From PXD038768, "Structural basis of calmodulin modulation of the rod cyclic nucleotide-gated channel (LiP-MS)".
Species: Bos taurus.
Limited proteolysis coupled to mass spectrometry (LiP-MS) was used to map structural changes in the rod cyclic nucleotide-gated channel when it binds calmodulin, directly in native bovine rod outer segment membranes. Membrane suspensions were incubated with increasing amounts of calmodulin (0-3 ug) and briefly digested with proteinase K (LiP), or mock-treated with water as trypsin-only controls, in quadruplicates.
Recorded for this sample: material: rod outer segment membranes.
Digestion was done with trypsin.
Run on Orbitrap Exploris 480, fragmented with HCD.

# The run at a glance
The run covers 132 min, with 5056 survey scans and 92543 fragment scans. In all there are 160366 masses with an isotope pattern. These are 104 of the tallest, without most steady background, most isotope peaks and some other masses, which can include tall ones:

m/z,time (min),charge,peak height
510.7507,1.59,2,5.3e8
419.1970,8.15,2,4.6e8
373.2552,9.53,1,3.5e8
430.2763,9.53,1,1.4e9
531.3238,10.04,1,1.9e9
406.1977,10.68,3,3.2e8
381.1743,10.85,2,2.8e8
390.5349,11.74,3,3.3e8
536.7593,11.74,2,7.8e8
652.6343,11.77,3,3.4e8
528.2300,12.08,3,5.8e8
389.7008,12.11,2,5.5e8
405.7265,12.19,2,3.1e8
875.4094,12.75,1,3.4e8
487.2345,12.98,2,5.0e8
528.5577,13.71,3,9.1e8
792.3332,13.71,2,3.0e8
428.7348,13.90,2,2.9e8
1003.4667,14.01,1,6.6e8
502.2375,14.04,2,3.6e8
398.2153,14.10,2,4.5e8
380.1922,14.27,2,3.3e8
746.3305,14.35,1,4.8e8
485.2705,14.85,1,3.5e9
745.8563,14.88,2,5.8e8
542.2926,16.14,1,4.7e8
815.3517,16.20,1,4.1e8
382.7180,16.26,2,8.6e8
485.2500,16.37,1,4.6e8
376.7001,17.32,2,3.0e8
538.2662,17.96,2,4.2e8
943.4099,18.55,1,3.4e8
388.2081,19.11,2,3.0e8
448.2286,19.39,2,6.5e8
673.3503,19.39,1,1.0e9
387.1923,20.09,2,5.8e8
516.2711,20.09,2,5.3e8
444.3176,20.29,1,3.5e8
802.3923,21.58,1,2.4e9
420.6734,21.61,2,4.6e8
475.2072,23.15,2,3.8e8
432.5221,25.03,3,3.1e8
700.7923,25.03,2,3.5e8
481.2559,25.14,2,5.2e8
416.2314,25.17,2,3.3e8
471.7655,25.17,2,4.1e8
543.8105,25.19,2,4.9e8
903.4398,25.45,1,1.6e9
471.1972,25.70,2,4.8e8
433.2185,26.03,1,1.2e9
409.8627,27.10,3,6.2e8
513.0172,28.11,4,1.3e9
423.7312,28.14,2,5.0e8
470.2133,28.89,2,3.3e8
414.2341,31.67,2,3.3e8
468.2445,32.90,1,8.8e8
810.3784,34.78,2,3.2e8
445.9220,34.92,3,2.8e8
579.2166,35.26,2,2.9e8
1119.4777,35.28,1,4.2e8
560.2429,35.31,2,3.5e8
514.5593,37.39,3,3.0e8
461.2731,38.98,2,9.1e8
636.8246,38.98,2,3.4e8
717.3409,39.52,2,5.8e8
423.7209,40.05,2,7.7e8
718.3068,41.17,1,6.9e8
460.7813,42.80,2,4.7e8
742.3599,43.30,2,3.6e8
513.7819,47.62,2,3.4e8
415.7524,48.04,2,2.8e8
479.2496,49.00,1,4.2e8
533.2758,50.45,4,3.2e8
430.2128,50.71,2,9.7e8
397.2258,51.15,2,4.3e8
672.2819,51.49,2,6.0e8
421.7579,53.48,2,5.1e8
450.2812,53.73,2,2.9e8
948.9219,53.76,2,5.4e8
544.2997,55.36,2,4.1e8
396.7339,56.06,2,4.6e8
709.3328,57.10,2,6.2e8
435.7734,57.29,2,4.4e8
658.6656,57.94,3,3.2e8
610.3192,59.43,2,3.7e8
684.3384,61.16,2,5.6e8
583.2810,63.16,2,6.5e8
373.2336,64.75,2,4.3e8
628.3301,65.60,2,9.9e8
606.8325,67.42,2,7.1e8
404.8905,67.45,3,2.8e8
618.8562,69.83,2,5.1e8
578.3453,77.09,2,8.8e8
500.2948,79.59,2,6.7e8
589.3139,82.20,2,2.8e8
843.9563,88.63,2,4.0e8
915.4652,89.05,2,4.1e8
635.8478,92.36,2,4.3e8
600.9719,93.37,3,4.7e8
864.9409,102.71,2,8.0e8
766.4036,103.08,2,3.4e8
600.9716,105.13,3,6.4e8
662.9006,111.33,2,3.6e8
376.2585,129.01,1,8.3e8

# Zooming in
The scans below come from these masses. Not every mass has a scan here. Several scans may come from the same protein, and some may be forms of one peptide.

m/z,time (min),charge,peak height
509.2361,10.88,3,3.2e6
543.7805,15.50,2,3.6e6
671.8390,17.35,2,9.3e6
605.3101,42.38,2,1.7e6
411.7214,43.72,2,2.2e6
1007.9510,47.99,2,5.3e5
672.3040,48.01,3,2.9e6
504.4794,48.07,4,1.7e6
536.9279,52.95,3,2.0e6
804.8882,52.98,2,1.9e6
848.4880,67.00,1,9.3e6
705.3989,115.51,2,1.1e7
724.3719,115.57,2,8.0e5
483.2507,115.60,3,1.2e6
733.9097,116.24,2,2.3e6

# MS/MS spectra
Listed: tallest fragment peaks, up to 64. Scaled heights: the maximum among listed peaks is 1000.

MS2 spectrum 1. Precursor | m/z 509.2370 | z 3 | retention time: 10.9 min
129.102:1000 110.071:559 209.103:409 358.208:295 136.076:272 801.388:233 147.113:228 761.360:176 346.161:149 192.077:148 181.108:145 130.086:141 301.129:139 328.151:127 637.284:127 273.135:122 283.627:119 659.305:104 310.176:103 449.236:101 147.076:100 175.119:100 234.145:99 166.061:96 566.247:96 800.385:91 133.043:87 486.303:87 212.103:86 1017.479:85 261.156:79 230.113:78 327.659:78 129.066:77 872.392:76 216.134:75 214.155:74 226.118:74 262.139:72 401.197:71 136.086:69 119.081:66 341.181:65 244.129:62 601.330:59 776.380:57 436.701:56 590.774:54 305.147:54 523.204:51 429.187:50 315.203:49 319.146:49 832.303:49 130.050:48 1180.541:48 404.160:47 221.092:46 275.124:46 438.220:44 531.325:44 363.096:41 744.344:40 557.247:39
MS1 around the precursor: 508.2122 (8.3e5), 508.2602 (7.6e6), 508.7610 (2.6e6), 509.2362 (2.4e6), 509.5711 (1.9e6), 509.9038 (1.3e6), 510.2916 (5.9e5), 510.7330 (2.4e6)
Assigned peaks: 147.11 (y1 +K); 261.16 (y2 +N); 358.21 (y3 +P); 486.30 (y4 +K); 601.33 (y5 +D); 761.36 (y6 +C[+57.0215]); 1017.48 (y9 +GAQ); 1180.54 (y10 +Y); 590.77 (y10 2+); 659.31 (y11 2+ +H); 209.10 (b2 +AH); 346.16 (b3 +H); 566.25 (b5 +YG); 283.63 (b5 2+); 637.28 (b6 +A); 319.15 (b6 2+); 129.10 (y1-H2O); 130.09 (y1-NH3); 244.13 (y2-NH3); 341.18 (y3-NH3); 872.39 (y7-NH3); 436.70 (y7-NH3 2+); 328.15 (b3-H2O); 181.11 (a2); 129.07 (internal GA); 212.10 (internal PN); 221.09 (internal YG); 273.14 (internal HY-CO); 275.12 (internal HH); 301.13 (internal HY); 404.16 (internal C[+57.0215]DK); 429.19 (internal HYGA); 110.07 (immonium H); 133.04 (immonium C(cam)); 136.08 (immonium Y)
ID: AHHYGAQC[+57.0215]DKPNK
Match probability: 0.99

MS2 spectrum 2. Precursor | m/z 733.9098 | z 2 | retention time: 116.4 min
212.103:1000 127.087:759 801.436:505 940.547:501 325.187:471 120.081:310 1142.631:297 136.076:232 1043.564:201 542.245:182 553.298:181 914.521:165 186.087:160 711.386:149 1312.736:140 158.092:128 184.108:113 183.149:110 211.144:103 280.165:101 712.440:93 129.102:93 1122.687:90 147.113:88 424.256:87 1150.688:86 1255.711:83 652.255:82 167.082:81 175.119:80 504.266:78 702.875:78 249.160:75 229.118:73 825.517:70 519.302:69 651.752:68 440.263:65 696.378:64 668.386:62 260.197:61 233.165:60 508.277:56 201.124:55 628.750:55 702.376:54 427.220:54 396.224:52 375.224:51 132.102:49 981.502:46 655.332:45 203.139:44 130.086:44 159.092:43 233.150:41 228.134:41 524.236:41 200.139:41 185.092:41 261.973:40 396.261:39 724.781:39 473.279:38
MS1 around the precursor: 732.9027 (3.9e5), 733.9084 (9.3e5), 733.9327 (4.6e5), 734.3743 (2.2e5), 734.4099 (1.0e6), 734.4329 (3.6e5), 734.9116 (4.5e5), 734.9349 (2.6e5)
Assigned peaks: 147.11 (y1 +K); 260.20 (y2 +L); 375.22 (y3 +D); 504.27 (y4 +E); 801.44 (y7 +PSL); 914.52 (y8 +L); 1043.56 (y9 +E); 1142.63 (y10 +V); 1255.71 (y11 +I); 1312.74 (y12 +G); 212.10 (b2 +[+57.0215]-PG); 325.19 (b3 +I); 424.26 (b4 +V); 553.30 (b5 +E); 129.10 (y1-H2O); 130.09 (y1-NH3); 127.09 (a1); 184.11 (a2); 396.26 (a4); 167.08 (internal PS-H2O); 183.15 (internal LP-CO); 185.09 (internal PS); 201.12 (internal SL); 211.14 (internal LP); 229.12 (internal VE); 427.22 (internal ELPS); 542.25 (internal PSLED); 655.33 (internal PSLEDL)
ID: [+57.0215]-PGIVELPSLEDLK
Match probability: 0.85

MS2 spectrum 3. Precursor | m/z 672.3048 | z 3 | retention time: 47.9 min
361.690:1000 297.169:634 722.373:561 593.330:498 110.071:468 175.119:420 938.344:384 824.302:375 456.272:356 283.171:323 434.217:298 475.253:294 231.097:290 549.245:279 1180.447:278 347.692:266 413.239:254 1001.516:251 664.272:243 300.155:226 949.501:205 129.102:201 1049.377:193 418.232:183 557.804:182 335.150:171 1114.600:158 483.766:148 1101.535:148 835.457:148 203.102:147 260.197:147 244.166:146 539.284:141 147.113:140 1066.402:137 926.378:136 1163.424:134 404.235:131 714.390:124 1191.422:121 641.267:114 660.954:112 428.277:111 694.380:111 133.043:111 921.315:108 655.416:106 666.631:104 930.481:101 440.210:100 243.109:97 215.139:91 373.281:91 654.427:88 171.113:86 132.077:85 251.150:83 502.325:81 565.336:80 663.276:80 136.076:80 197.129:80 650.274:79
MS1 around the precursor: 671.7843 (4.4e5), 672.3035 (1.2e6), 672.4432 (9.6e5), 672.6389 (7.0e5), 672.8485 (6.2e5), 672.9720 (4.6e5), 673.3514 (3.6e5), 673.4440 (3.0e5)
Assigned peaks: 175.12 (y1 +R); 335.15 (y2 +C[+57.0215]); 434.22 (y3 +V); 549.25 (y4 +D); 664.27 (y5 +D); 824.30 (y6 +C[+57.0215]); 938.34 (y7 +N); 1066.40 (y8 +Q); 1180.45 (y9 +N); 456.27 (b3 +RWL); 593.33 (b4 +H); 297.17 (b4 2+); 722.37 (b5 +E); 361.69 (b5 2+); 835.46 (b6 +I); 418.23 (b6 2+); 949.50 (b7 +N); 475.25 (b7 2+); 539.28 (b8 2+ +Q); 921.32 (y7-NH3); 1049.38 (y8-NH3); 1163.42 (y9-NH3); 428.28 (a3); 565.34 (a4); 694.38 (a5); 666.63 (prec-NH3 3+); 243.11 (internal NQ); 251.15 (internal LH); 110.07 (immonium H); 133.04 (immonium C(cam))
ID: RWLHEINQNC[+57.0215]DDVC[+57.0215]R
Match probability: 0.99

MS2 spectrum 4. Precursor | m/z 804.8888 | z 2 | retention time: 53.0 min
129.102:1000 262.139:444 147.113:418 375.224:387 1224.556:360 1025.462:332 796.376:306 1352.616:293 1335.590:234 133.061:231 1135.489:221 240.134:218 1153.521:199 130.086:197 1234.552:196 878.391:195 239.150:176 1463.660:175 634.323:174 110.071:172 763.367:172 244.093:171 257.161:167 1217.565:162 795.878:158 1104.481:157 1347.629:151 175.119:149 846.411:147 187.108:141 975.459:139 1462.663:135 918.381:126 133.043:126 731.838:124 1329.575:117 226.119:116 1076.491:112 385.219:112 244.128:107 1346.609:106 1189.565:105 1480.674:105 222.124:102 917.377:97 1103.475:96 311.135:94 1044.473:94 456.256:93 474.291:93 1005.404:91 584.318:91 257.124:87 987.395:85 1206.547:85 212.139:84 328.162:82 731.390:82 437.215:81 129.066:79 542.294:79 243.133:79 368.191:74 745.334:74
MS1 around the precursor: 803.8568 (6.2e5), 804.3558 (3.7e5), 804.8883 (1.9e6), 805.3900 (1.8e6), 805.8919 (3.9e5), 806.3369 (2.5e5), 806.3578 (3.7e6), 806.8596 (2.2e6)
Assigned peaks: 147.11 (y1 +K); 262.14 (y2 +D); 375.22 (y3 +L); 474.29 (y4 +V); 634.32 (y5 +C[+57.0215]); 763.37 (y6 +E); 878.39 (y7 +D); 1025.46 (y8 +F); 1153.52 (y9 +Q); 1224.56 (y10 +A); 1352.62 (y11 +Q); 1480.67 (y12 +Q); 257.16 (b2 +KQ); 385.22 (b3 +Q); 456.26 (b4 +A); 584.32 (b5 +Q); 731.39 (b6 +F); 846.41 (b7 +D); 975.46 (b8 +E); 1135.49 (b9 +C[+57.0215]); 1234.55 (b10 +V); 1347.63 (b11 +L); 1462.66 (b12 +D); 731.84 (b12 2+); 129.10 (y1-H2O); 130.09 (y1-NH3); 244.13 (y2-H2O); 1206.55 (y10-H2O); 1335.59 (y11-NH3); 1463.66 (y12-NH3); 239.15 (b2-H2O); 240.13 (b2-NH3); 368.19 (b3-NH3); 795.88 (prec-H2O 2+); 796.38 (prec-NH3 2+); 257.12 (internal QQ); 328.16 (internal QQA); 133.04 (immonium C(cam))
ID: KQQAQFDEC[+57.0215]VLDK
Match probability: 0.99

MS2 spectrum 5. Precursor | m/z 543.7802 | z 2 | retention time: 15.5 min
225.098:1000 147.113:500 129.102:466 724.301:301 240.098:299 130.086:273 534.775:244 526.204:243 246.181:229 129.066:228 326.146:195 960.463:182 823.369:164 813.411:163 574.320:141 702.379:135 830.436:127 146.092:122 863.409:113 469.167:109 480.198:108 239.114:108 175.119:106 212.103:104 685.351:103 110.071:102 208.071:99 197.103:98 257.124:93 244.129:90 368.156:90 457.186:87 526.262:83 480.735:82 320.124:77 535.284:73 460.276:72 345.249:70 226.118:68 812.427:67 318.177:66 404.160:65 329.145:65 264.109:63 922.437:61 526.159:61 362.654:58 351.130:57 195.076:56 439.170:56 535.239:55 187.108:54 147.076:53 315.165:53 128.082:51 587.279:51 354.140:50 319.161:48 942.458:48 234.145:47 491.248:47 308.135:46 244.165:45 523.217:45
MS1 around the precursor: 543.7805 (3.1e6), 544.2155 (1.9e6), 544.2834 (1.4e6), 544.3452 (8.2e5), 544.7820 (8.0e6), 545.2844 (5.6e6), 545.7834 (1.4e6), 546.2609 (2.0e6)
Assigned peaks: 147.11 (y1 +K); 246.18 (y2 +V); 345.25 (y3 +V); 460.28 (y4 +D); 574.32 (y5 +N); 702.38 (y6 +Q); 830.44 (y7 +Q); 257.12 (b2 +QQ); 129.10 (y1-H2O); 130.09 (y1-NH3); 685.35 (y6-NH3); 812.43 (y7-H2O); 813.41 (y7-NH3); 239.11 (b2-H2O); 240.10 (b2-NH3); 368.16 (b3-NH3); 724.30 (b6-H2O); 823.37 (b7-H2O); 922.44 (b8-H2O); 534.78 (prec-H2O 2+); 329.15 (internal NDV)
ID: QQQQNDVVK
Match probability: 0.99

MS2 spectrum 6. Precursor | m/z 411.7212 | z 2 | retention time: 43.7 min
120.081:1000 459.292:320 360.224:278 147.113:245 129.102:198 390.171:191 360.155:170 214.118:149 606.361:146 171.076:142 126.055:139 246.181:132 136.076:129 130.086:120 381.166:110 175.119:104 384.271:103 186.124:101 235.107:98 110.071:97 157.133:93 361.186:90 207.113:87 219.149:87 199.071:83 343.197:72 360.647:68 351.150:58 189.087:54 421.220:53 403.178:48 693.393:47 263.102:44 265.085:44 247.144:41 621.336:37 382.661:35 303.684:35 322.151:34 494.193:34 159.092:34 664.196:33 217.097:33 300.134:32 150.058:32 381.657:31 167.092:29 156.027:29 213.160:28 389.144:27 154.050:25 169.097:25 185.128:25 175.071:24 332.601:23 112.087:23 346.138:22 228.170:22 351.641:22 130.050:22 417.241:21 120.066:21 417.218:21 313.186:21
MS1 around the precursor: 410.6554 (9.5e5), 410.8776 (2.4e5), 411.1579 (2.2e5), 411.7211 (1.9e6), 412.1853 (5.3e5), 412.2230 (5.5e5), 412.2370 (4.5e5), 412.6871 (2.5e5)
Assigned peaks: 147.11 (y1 +K); 246.18 (y2 +V); 360.22 (y3 +N); 459.29 (y4 +V); 606.36 (y5 +F); 303.68 (y5 2+); 693.39 (y6 +S); 129.10 (y1-H2O); 130.09 (y1-NH3); 228.17 (y2-H2O); 343.20 (y3-NH3); 199.07 (b2-H2O); 346.14 (b3-H2O); 189.09 (a2); 186.12 (internal VN-CO); 207.11 (internal SF-CO); 214.12 (internal VN); 217.10 (internal SF-H2O); 219.15 (internal FV-CO); 235.11 (internal SF); 247.14 (internal FV); 313.19 (internal VNV); 361.19 (internal FVN); 120.08 (immonium F)
ID: ESFVNVK
Match probability: 0.99

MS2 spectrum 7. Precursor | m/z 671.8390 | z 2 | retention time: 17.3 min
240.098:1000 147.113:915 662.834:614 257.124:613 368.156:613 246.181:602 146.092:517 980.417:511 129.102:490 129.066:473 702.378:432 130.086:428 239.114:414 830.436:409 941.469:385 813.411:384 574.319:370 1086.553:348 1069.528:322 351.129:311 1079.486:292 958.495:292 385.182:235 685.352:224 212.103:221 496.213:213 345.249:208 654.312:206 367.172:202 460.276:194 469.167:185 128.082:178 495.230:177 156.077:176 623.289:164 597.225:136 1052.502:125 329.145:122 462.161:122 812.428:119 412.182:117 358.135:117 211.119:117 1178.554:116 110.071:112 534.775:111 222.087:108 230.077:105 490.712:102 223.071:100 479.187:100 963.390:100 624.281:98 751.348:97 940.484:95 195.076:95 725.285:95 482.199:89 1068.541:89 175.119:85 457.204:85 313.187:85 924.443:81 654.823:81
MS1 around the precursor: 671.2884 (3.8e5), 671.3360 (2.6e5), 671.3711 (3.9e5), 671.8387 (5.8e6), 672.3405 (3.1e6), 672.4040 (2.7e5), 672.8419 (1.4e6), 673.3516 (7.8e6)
Relative to scan 5, this peptide measures about 256.12 Da heavier. The peaks in common include that scan's b2, y1, y2, y3, y4, y5, y6 and y7.
Assigned peaks: 147.11 (y1 +K); 246.18 (y2 +V); 345.25 (y3 +V); 460.28 (y4 +D); 574.32 (y5 +N); 702.38 (y6 +Q); 830.44 (y7 +Q); 958.50 (y8 +Q); 1086.55 (y9 +Q); 257.12 (b2 +QQ); 385.18 (b3 +Q); 129.10 (y1-H2O); 130.09 (y1-NH3); 685.35 (y6-NH3); 812.43 (y7-H2O); 813.41 (y7-NH3); 940.48 (y8-H2O); 941.47 (y8-NH3); 1068.54 (y9-H2O); 1069.53 (y9-NH3); 534.78 (y9-H2O 2+); 239.11 (b2-H2O); 240.10 (b2-NH3); 367.17 (b3-H2O); 368.16 (b3-NH3); 495.23 (b4-H2O); 496.21 (b4-NH3); 623.29 (b5-H2O); 751.35 (b6-H2O); 980.42 (b8-H2O); 1079.49 (b9-H2O); 1178.55 (b10-H2O); 662.83 (prec-H2O 2+); 230.08 (internal ND); 329.15 (internal NDV); 358.14 (internal QND); 457.20 (internal QNDV)
ID: QQQQQQNDVVK
Match probability: 0.99

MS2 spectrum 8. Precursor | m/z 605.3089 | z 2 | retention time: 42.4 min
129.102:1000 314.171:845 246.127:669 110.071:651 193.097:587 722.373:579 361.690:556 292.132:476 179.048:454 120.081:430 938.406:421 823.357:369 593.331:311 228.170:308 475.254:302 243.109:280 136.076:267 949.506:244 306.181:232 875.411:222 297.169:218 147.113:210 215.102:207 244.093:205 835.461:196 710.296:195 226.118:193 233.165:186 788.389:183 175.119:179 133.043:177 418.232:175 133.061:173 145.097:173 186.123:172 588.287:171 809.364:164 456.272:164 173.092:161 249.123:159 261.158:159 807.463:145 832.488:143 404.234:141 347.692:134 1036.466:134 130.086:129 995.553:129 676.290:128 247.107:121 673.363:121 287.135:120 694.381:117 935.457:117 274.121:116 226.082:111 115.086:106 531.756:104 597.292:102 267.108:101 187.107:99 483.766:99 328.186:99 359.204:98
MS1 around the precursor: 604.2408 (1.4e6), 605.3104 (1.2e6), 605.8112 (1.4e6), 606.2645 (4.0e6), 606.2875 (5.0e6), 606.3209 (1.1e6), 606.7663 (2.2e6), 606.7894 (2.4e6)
Relative to scan 3, this peptide measures about 805.29 Da lighter. Shared peaks include scan 3's b4, b4 2+, b5, b5 2+, b6, b6 2+, b7 and b7 2+.
Assigned peaks: 133.06 (y1 +N); 456.27 (b3 +RWL); 593.33 (b4 +H); 297.17 (b4 2+); 722.37 (b5 +E); 361.69 (b5 2+); 835.46 (b6 +I); 418.23 (b6 2+); 949.51 (b7 +N); 475.25 (b7 2+); 243.11 (y2-H2O); 244.09 (y2-NH3); 694.38 (a5); 807.46 (a6); 110.07 (immonium H)
ID: RWLHEINQN
Match probability: 0.99

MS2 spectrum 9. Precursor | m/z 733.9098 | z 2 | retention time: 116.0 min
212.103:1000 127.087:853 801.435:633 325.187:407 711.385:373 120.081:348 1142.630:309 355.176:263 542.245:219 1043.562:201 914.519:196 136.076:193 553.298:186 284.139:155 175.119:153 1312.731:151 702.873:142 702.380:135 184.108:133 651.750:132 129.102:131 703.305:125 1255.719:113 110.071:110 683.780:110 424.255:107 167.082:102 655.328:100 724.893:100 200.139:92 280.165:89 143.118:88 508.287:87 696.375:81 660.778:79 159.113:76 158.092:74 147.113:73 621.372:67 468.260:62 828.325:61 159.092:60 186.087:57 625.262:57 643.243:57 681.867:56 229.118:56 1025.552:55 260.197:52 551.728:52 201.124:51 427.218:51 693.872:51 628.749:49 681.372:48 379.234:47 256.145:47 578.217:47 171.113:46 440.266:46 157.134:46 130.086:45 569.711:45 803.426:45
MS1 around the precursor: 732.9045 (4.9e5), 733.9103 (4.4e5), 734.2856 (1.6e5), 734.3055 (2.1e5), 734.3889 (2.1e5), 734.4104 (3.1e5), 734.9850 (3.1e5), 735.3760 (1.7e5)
Same precursor as scan 2 and at about the same time. The peaks in common include scan 2's y1, y2, y7, y8, y9, y10, y11 and y12.
Assigned peaks: 147.11 (y1 +K); 260.20 (y2 +L); 801.44 (y7); 914.52 (y8 +L); 1043.56 (y9 +E); 1142.63 (y10 +V); 1255.72 (y11 +I); 1312.73 (y12 +G); 212.10 (b2 +[+57.0215]-PG); 325.19 (b3 +I); 424.26 (b4 +V); 553.30 (b5 +E); 129.10 (y1-H2O); 130.09 (y1-NH3); 1025.55 (y9-H2O); 127.09 (a1); 184.11 (a2); 143.12 (internal GI-CO); 171.11 (internal GI); 201.12 (internal SL); 229.12 (internal VE); 427.22 (internal ELPS); 542.25 (internal PSLED); 655.33 (internal PSLEDL)
ID: [+57.0215]-PGIVELPSLEDLK
Match probability: 0.85

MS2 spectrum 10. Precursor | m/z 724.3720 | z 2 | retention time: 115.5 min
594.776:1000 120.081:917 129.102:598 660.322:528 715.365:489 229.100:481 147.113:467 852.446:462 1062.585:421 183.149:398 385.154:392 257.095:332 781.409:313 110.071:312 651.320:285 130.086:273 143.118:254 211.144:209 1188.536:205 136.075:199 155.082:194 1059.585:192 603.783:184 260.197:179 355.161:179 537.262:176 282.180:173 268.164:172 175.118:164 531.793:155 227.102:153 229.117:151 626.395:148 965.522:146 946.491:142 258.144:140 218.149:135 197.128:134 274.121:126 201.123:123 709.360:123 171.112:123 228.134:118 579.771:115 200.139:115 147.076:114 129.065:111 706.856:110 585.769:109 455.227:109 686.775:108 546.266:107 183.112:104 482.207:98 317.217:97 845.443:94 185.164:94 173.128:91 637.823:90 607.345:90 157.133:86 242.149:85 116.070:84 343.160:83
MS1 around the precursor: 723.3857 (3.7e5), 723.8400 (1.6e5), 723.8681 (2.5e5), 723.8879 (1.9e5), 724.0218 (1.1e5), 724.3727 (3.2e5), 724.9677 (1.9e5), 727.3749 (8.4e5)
Assigned peaks: 147.11 (y1 +K); 260.20 (y2 +L); 155.08 (b2 +PG); 268.16 (b3 +I); 1188.54 (b11); 129.10 (y1-H2O); 130.09 (y1-NH3); 715.37 (prec-H2O 2+)
ID: PGIVELPSLEDLK with a calcium ion in place of two protons (+37.947 Da); the site is not settled
Match probability: 0.25

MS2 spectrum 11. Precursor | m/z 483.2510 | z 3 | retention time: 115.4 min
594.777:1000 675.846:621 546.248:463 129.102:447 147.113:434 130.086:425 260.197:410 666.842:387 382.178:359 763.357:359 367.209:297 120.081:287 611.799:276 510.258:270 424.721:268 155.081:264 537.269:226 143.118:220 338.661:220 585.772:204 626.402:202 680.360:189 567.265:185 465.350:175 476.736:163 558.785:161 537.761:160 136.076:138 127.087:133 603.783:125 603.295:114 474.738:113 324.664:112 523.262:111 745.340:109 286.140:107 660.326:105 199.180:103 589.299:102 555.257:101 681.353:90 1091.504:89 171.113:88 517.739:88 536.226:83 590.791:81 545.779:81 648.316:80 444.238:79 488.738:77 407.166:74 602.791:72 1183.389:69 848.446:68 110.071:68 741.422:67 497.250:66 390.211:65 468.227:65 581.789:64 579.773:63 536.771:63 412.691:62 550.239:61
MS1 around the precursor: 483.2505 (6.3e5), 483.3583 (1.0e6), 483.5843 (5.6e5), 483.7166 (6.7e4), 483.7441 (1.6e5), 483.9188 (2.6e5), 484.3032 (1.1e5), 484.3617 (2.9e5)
Assigned peaks: 147.11 (y1 +K); 260.20 (y2 +L); 476.74 (y8 2+); 590.79 (y10 2+ +VE); 675.85 (y12 2+ +GI); 155.08 (b2 +PG); 129.10 (y1-H2O); 130.09 (y1-NH3); 468.23 (y8-NH3 2+); 581.79 (y10-H2O 2+); 666.84 (y12-H2O 2+); 127.09 (a2)
ID: PGIVELPSLEDLK and a calcium ion in place of two protons (+37.947 Da), position not fixed by the fragments
Match probability: 0.90

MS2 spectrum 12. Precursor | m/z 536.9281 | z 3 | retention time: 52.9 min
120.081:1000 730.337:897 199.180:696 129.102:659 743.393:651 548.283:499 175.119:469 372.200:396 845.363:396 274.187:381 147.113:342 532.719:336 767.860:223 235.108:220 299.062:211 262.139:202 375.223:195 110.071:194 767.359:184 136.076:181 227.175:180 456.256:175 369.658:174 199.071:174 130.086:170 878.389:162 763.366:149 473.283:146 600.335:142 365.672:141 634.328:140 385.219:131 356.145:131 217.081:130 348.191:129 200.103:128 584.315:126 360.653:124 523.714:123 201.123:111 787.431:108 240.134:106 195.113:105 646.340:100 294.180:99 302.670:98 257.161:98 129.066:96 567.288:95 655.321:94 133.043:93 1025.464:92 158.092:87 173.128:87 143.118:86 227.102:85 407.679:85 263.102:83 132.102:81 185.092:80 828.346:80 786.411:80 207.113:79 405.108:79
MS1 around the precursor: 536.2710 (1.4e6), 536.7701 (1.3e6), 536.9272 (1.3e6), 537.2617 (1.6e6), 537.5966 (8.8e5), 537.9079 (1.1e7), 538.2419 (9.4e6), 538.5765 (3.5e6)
The same neutral mass as scan 4, at another charge and at about the same time. The peaks in common include that scan's b5, y1, y2, y3, y5, y6, y7 and y8.
Assigned peaks: 147.11 (y1 +K); 262.14 (y2 +D); 375.22 (y3 +L); 634.33 (y5 +C[+57.0215]V); 763.37 (y6 +E); 878.39 (y7 +D); 1025.46 (y8 +F); 257.16 (b2 +KQ); 385.22 (b3 +Q); 456.26 (b4 +A); 584.32 (b5 +Q); 129.10 (y1-H2O); 130.09 (y1-NH3); 240.13 (b2-NH3); 120.08 (b2-H2O 2+); 567.29 (b5-NH3); 405.11 (internal DEC[+57.0215]); 133.04 (immonium C(cam))
ID: KQQAQFDEC[+57.0215]VLDK
Match probability: 0.99

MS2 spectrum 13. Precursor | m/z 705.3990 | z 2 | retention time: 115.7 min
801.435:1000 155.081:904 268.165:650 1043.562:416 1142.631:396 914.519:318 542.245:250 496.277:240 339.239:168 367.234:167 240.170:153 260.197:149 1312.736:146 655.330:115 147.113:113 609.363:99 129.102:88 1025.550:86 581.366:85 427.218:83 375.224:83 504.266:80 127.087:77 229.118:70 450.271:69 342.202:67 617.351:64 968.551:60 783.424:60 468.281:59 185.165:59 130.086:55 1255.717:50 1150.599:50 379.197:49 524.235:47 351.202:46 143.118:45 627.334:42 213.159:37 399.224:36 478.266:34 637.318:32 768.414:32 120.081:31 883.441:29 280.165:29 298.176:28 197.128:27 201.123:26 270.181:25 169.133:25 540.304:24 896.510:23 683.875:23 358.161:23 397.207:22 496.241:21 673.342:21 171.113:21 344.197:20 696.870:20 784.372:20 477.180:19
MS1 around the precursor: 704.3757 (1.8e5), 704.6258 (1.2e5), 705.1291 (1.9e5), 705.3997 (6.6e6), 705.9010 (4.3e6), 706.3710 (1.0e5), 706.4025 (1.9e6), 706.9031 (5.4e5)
Compared with scan 2, this peptide measures about 57.02 Da lighter. Shared peaks include that scan's y3, y4, y7, y8, y9, y10, y11 and y12. Shifted by that mass: scan 2's b2 to 155.08, b3 to 268.17, b4 to 367.23, b5 to 496.28.
Assigned peaks: 147.11 (y1 +K); 260.20 (y2 +L); 375.22 (y3 +D); 504.27 (y4 +E); 617.35 (y5 +L); 801.44 (y7 +PS); 914.52 (y8 +L); 1043.56 (y9 +E); 1142.63 (y10 +V); 1255.72 (y11 +I); 1312.74 (y12 +G); 155.08 (b2 +PG); 268.17 (b3 +I); 367.23 (b4 +V); 496.28 (b5 +E); 609.36 (b6 +L); 1150.60 (b11); 129.10 (y1-H2O); 130.09 (y1-NH3); 783.42 (y7-H2O); 896.51 (y8-H2O); 1025.55 (y9-H2O); 478.27 (b5-H2O); 127.09 (a2); 240.17 (a3); 339.24 (a4); 468.28 (a5); 581.37 (a6); 143.12 (internal GI-CO); 171.11 (internal GI); 185.17 (internal IV-CO); 201.12 (internal SL); 213.16 (internal IV); 229.12 (internal VE); 270.18 (internal GIV); 280.17 (internal LPS-H2O); 298.18 (internal LPS); 342.20 (internal IVE); 358.16 (internal LED); 399.22 (internal GIVE); 427.22 (internal ELPS); 542.25 (internal PSLED); 655.33 (internal PSLEDL)
ID: PGIVELPSLEDLK
Match probability: 0.99

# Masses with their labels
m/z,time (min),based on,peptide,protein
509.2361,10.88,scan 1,AHHYGAQC[+57.0215]DKPNK,NDUFA8
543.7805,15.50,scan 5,QQQQNDVVK,RAB35
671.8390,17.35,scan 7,QQQQQQNDVVK,RAB35
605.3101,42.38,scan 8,RWLHEINQN,RAB35
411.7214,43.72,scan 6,ESFVNVK,RAB35
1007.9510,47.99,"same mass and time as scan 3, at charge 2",RWLHEINQNC[+57.0215]DDVC[+57.0215]R,RAB35
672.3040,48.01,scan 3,RWLHEINQNC[+57.0215]DDVC[+57.0215]R,RAB35
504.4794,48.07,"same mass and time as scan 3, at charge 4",RWLHEINQNC[+57.0215]DDVC[+57.0215]R,RAB35
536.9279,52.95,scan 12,KQQAQFDEC[+57.0215]VLDK,NDUFA8
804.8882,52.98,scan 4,KQQAQFDEC[+57.0215]VLDK,NDUFA8
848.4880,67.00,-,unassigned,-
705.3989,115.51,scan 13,PGIVELPSLEDLK,NDUFA8
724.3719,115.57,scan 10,PGIVELPSLEDLK with a calcium ion in place of two protons (+37.947 Da) (unlocalised) (only a guess),"NDUFA8, if the peptide is right"
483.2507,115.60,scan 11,"PGIVELPSLEDLK, carrying a calcium ion in place of two protons (+37.947 Da) at an undetermined site",NDUFA8
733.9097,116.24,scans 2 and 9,[+57.0215]-PGIVELPSLEDLK,NDUFA8

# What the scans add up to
- Scans 1, 2, 4, 9, 11, 12 and 13: 3 peptides of NADH dehydrogenase [ubiquinone] 1 alpha subcomplex subunit 8 (NDUFA8, P42029). These scans cover residues 2-14, 29-41 and 102-114 of its 172 residues. Scan 10 may belong here too.
- Scans 3, 5, 6, 7 and 8: 5 peptides of Ras-related protein Rab-35 (RAB35, A5D7E0). These scans cover residues 94-115 and 179-189 of its 201 residues.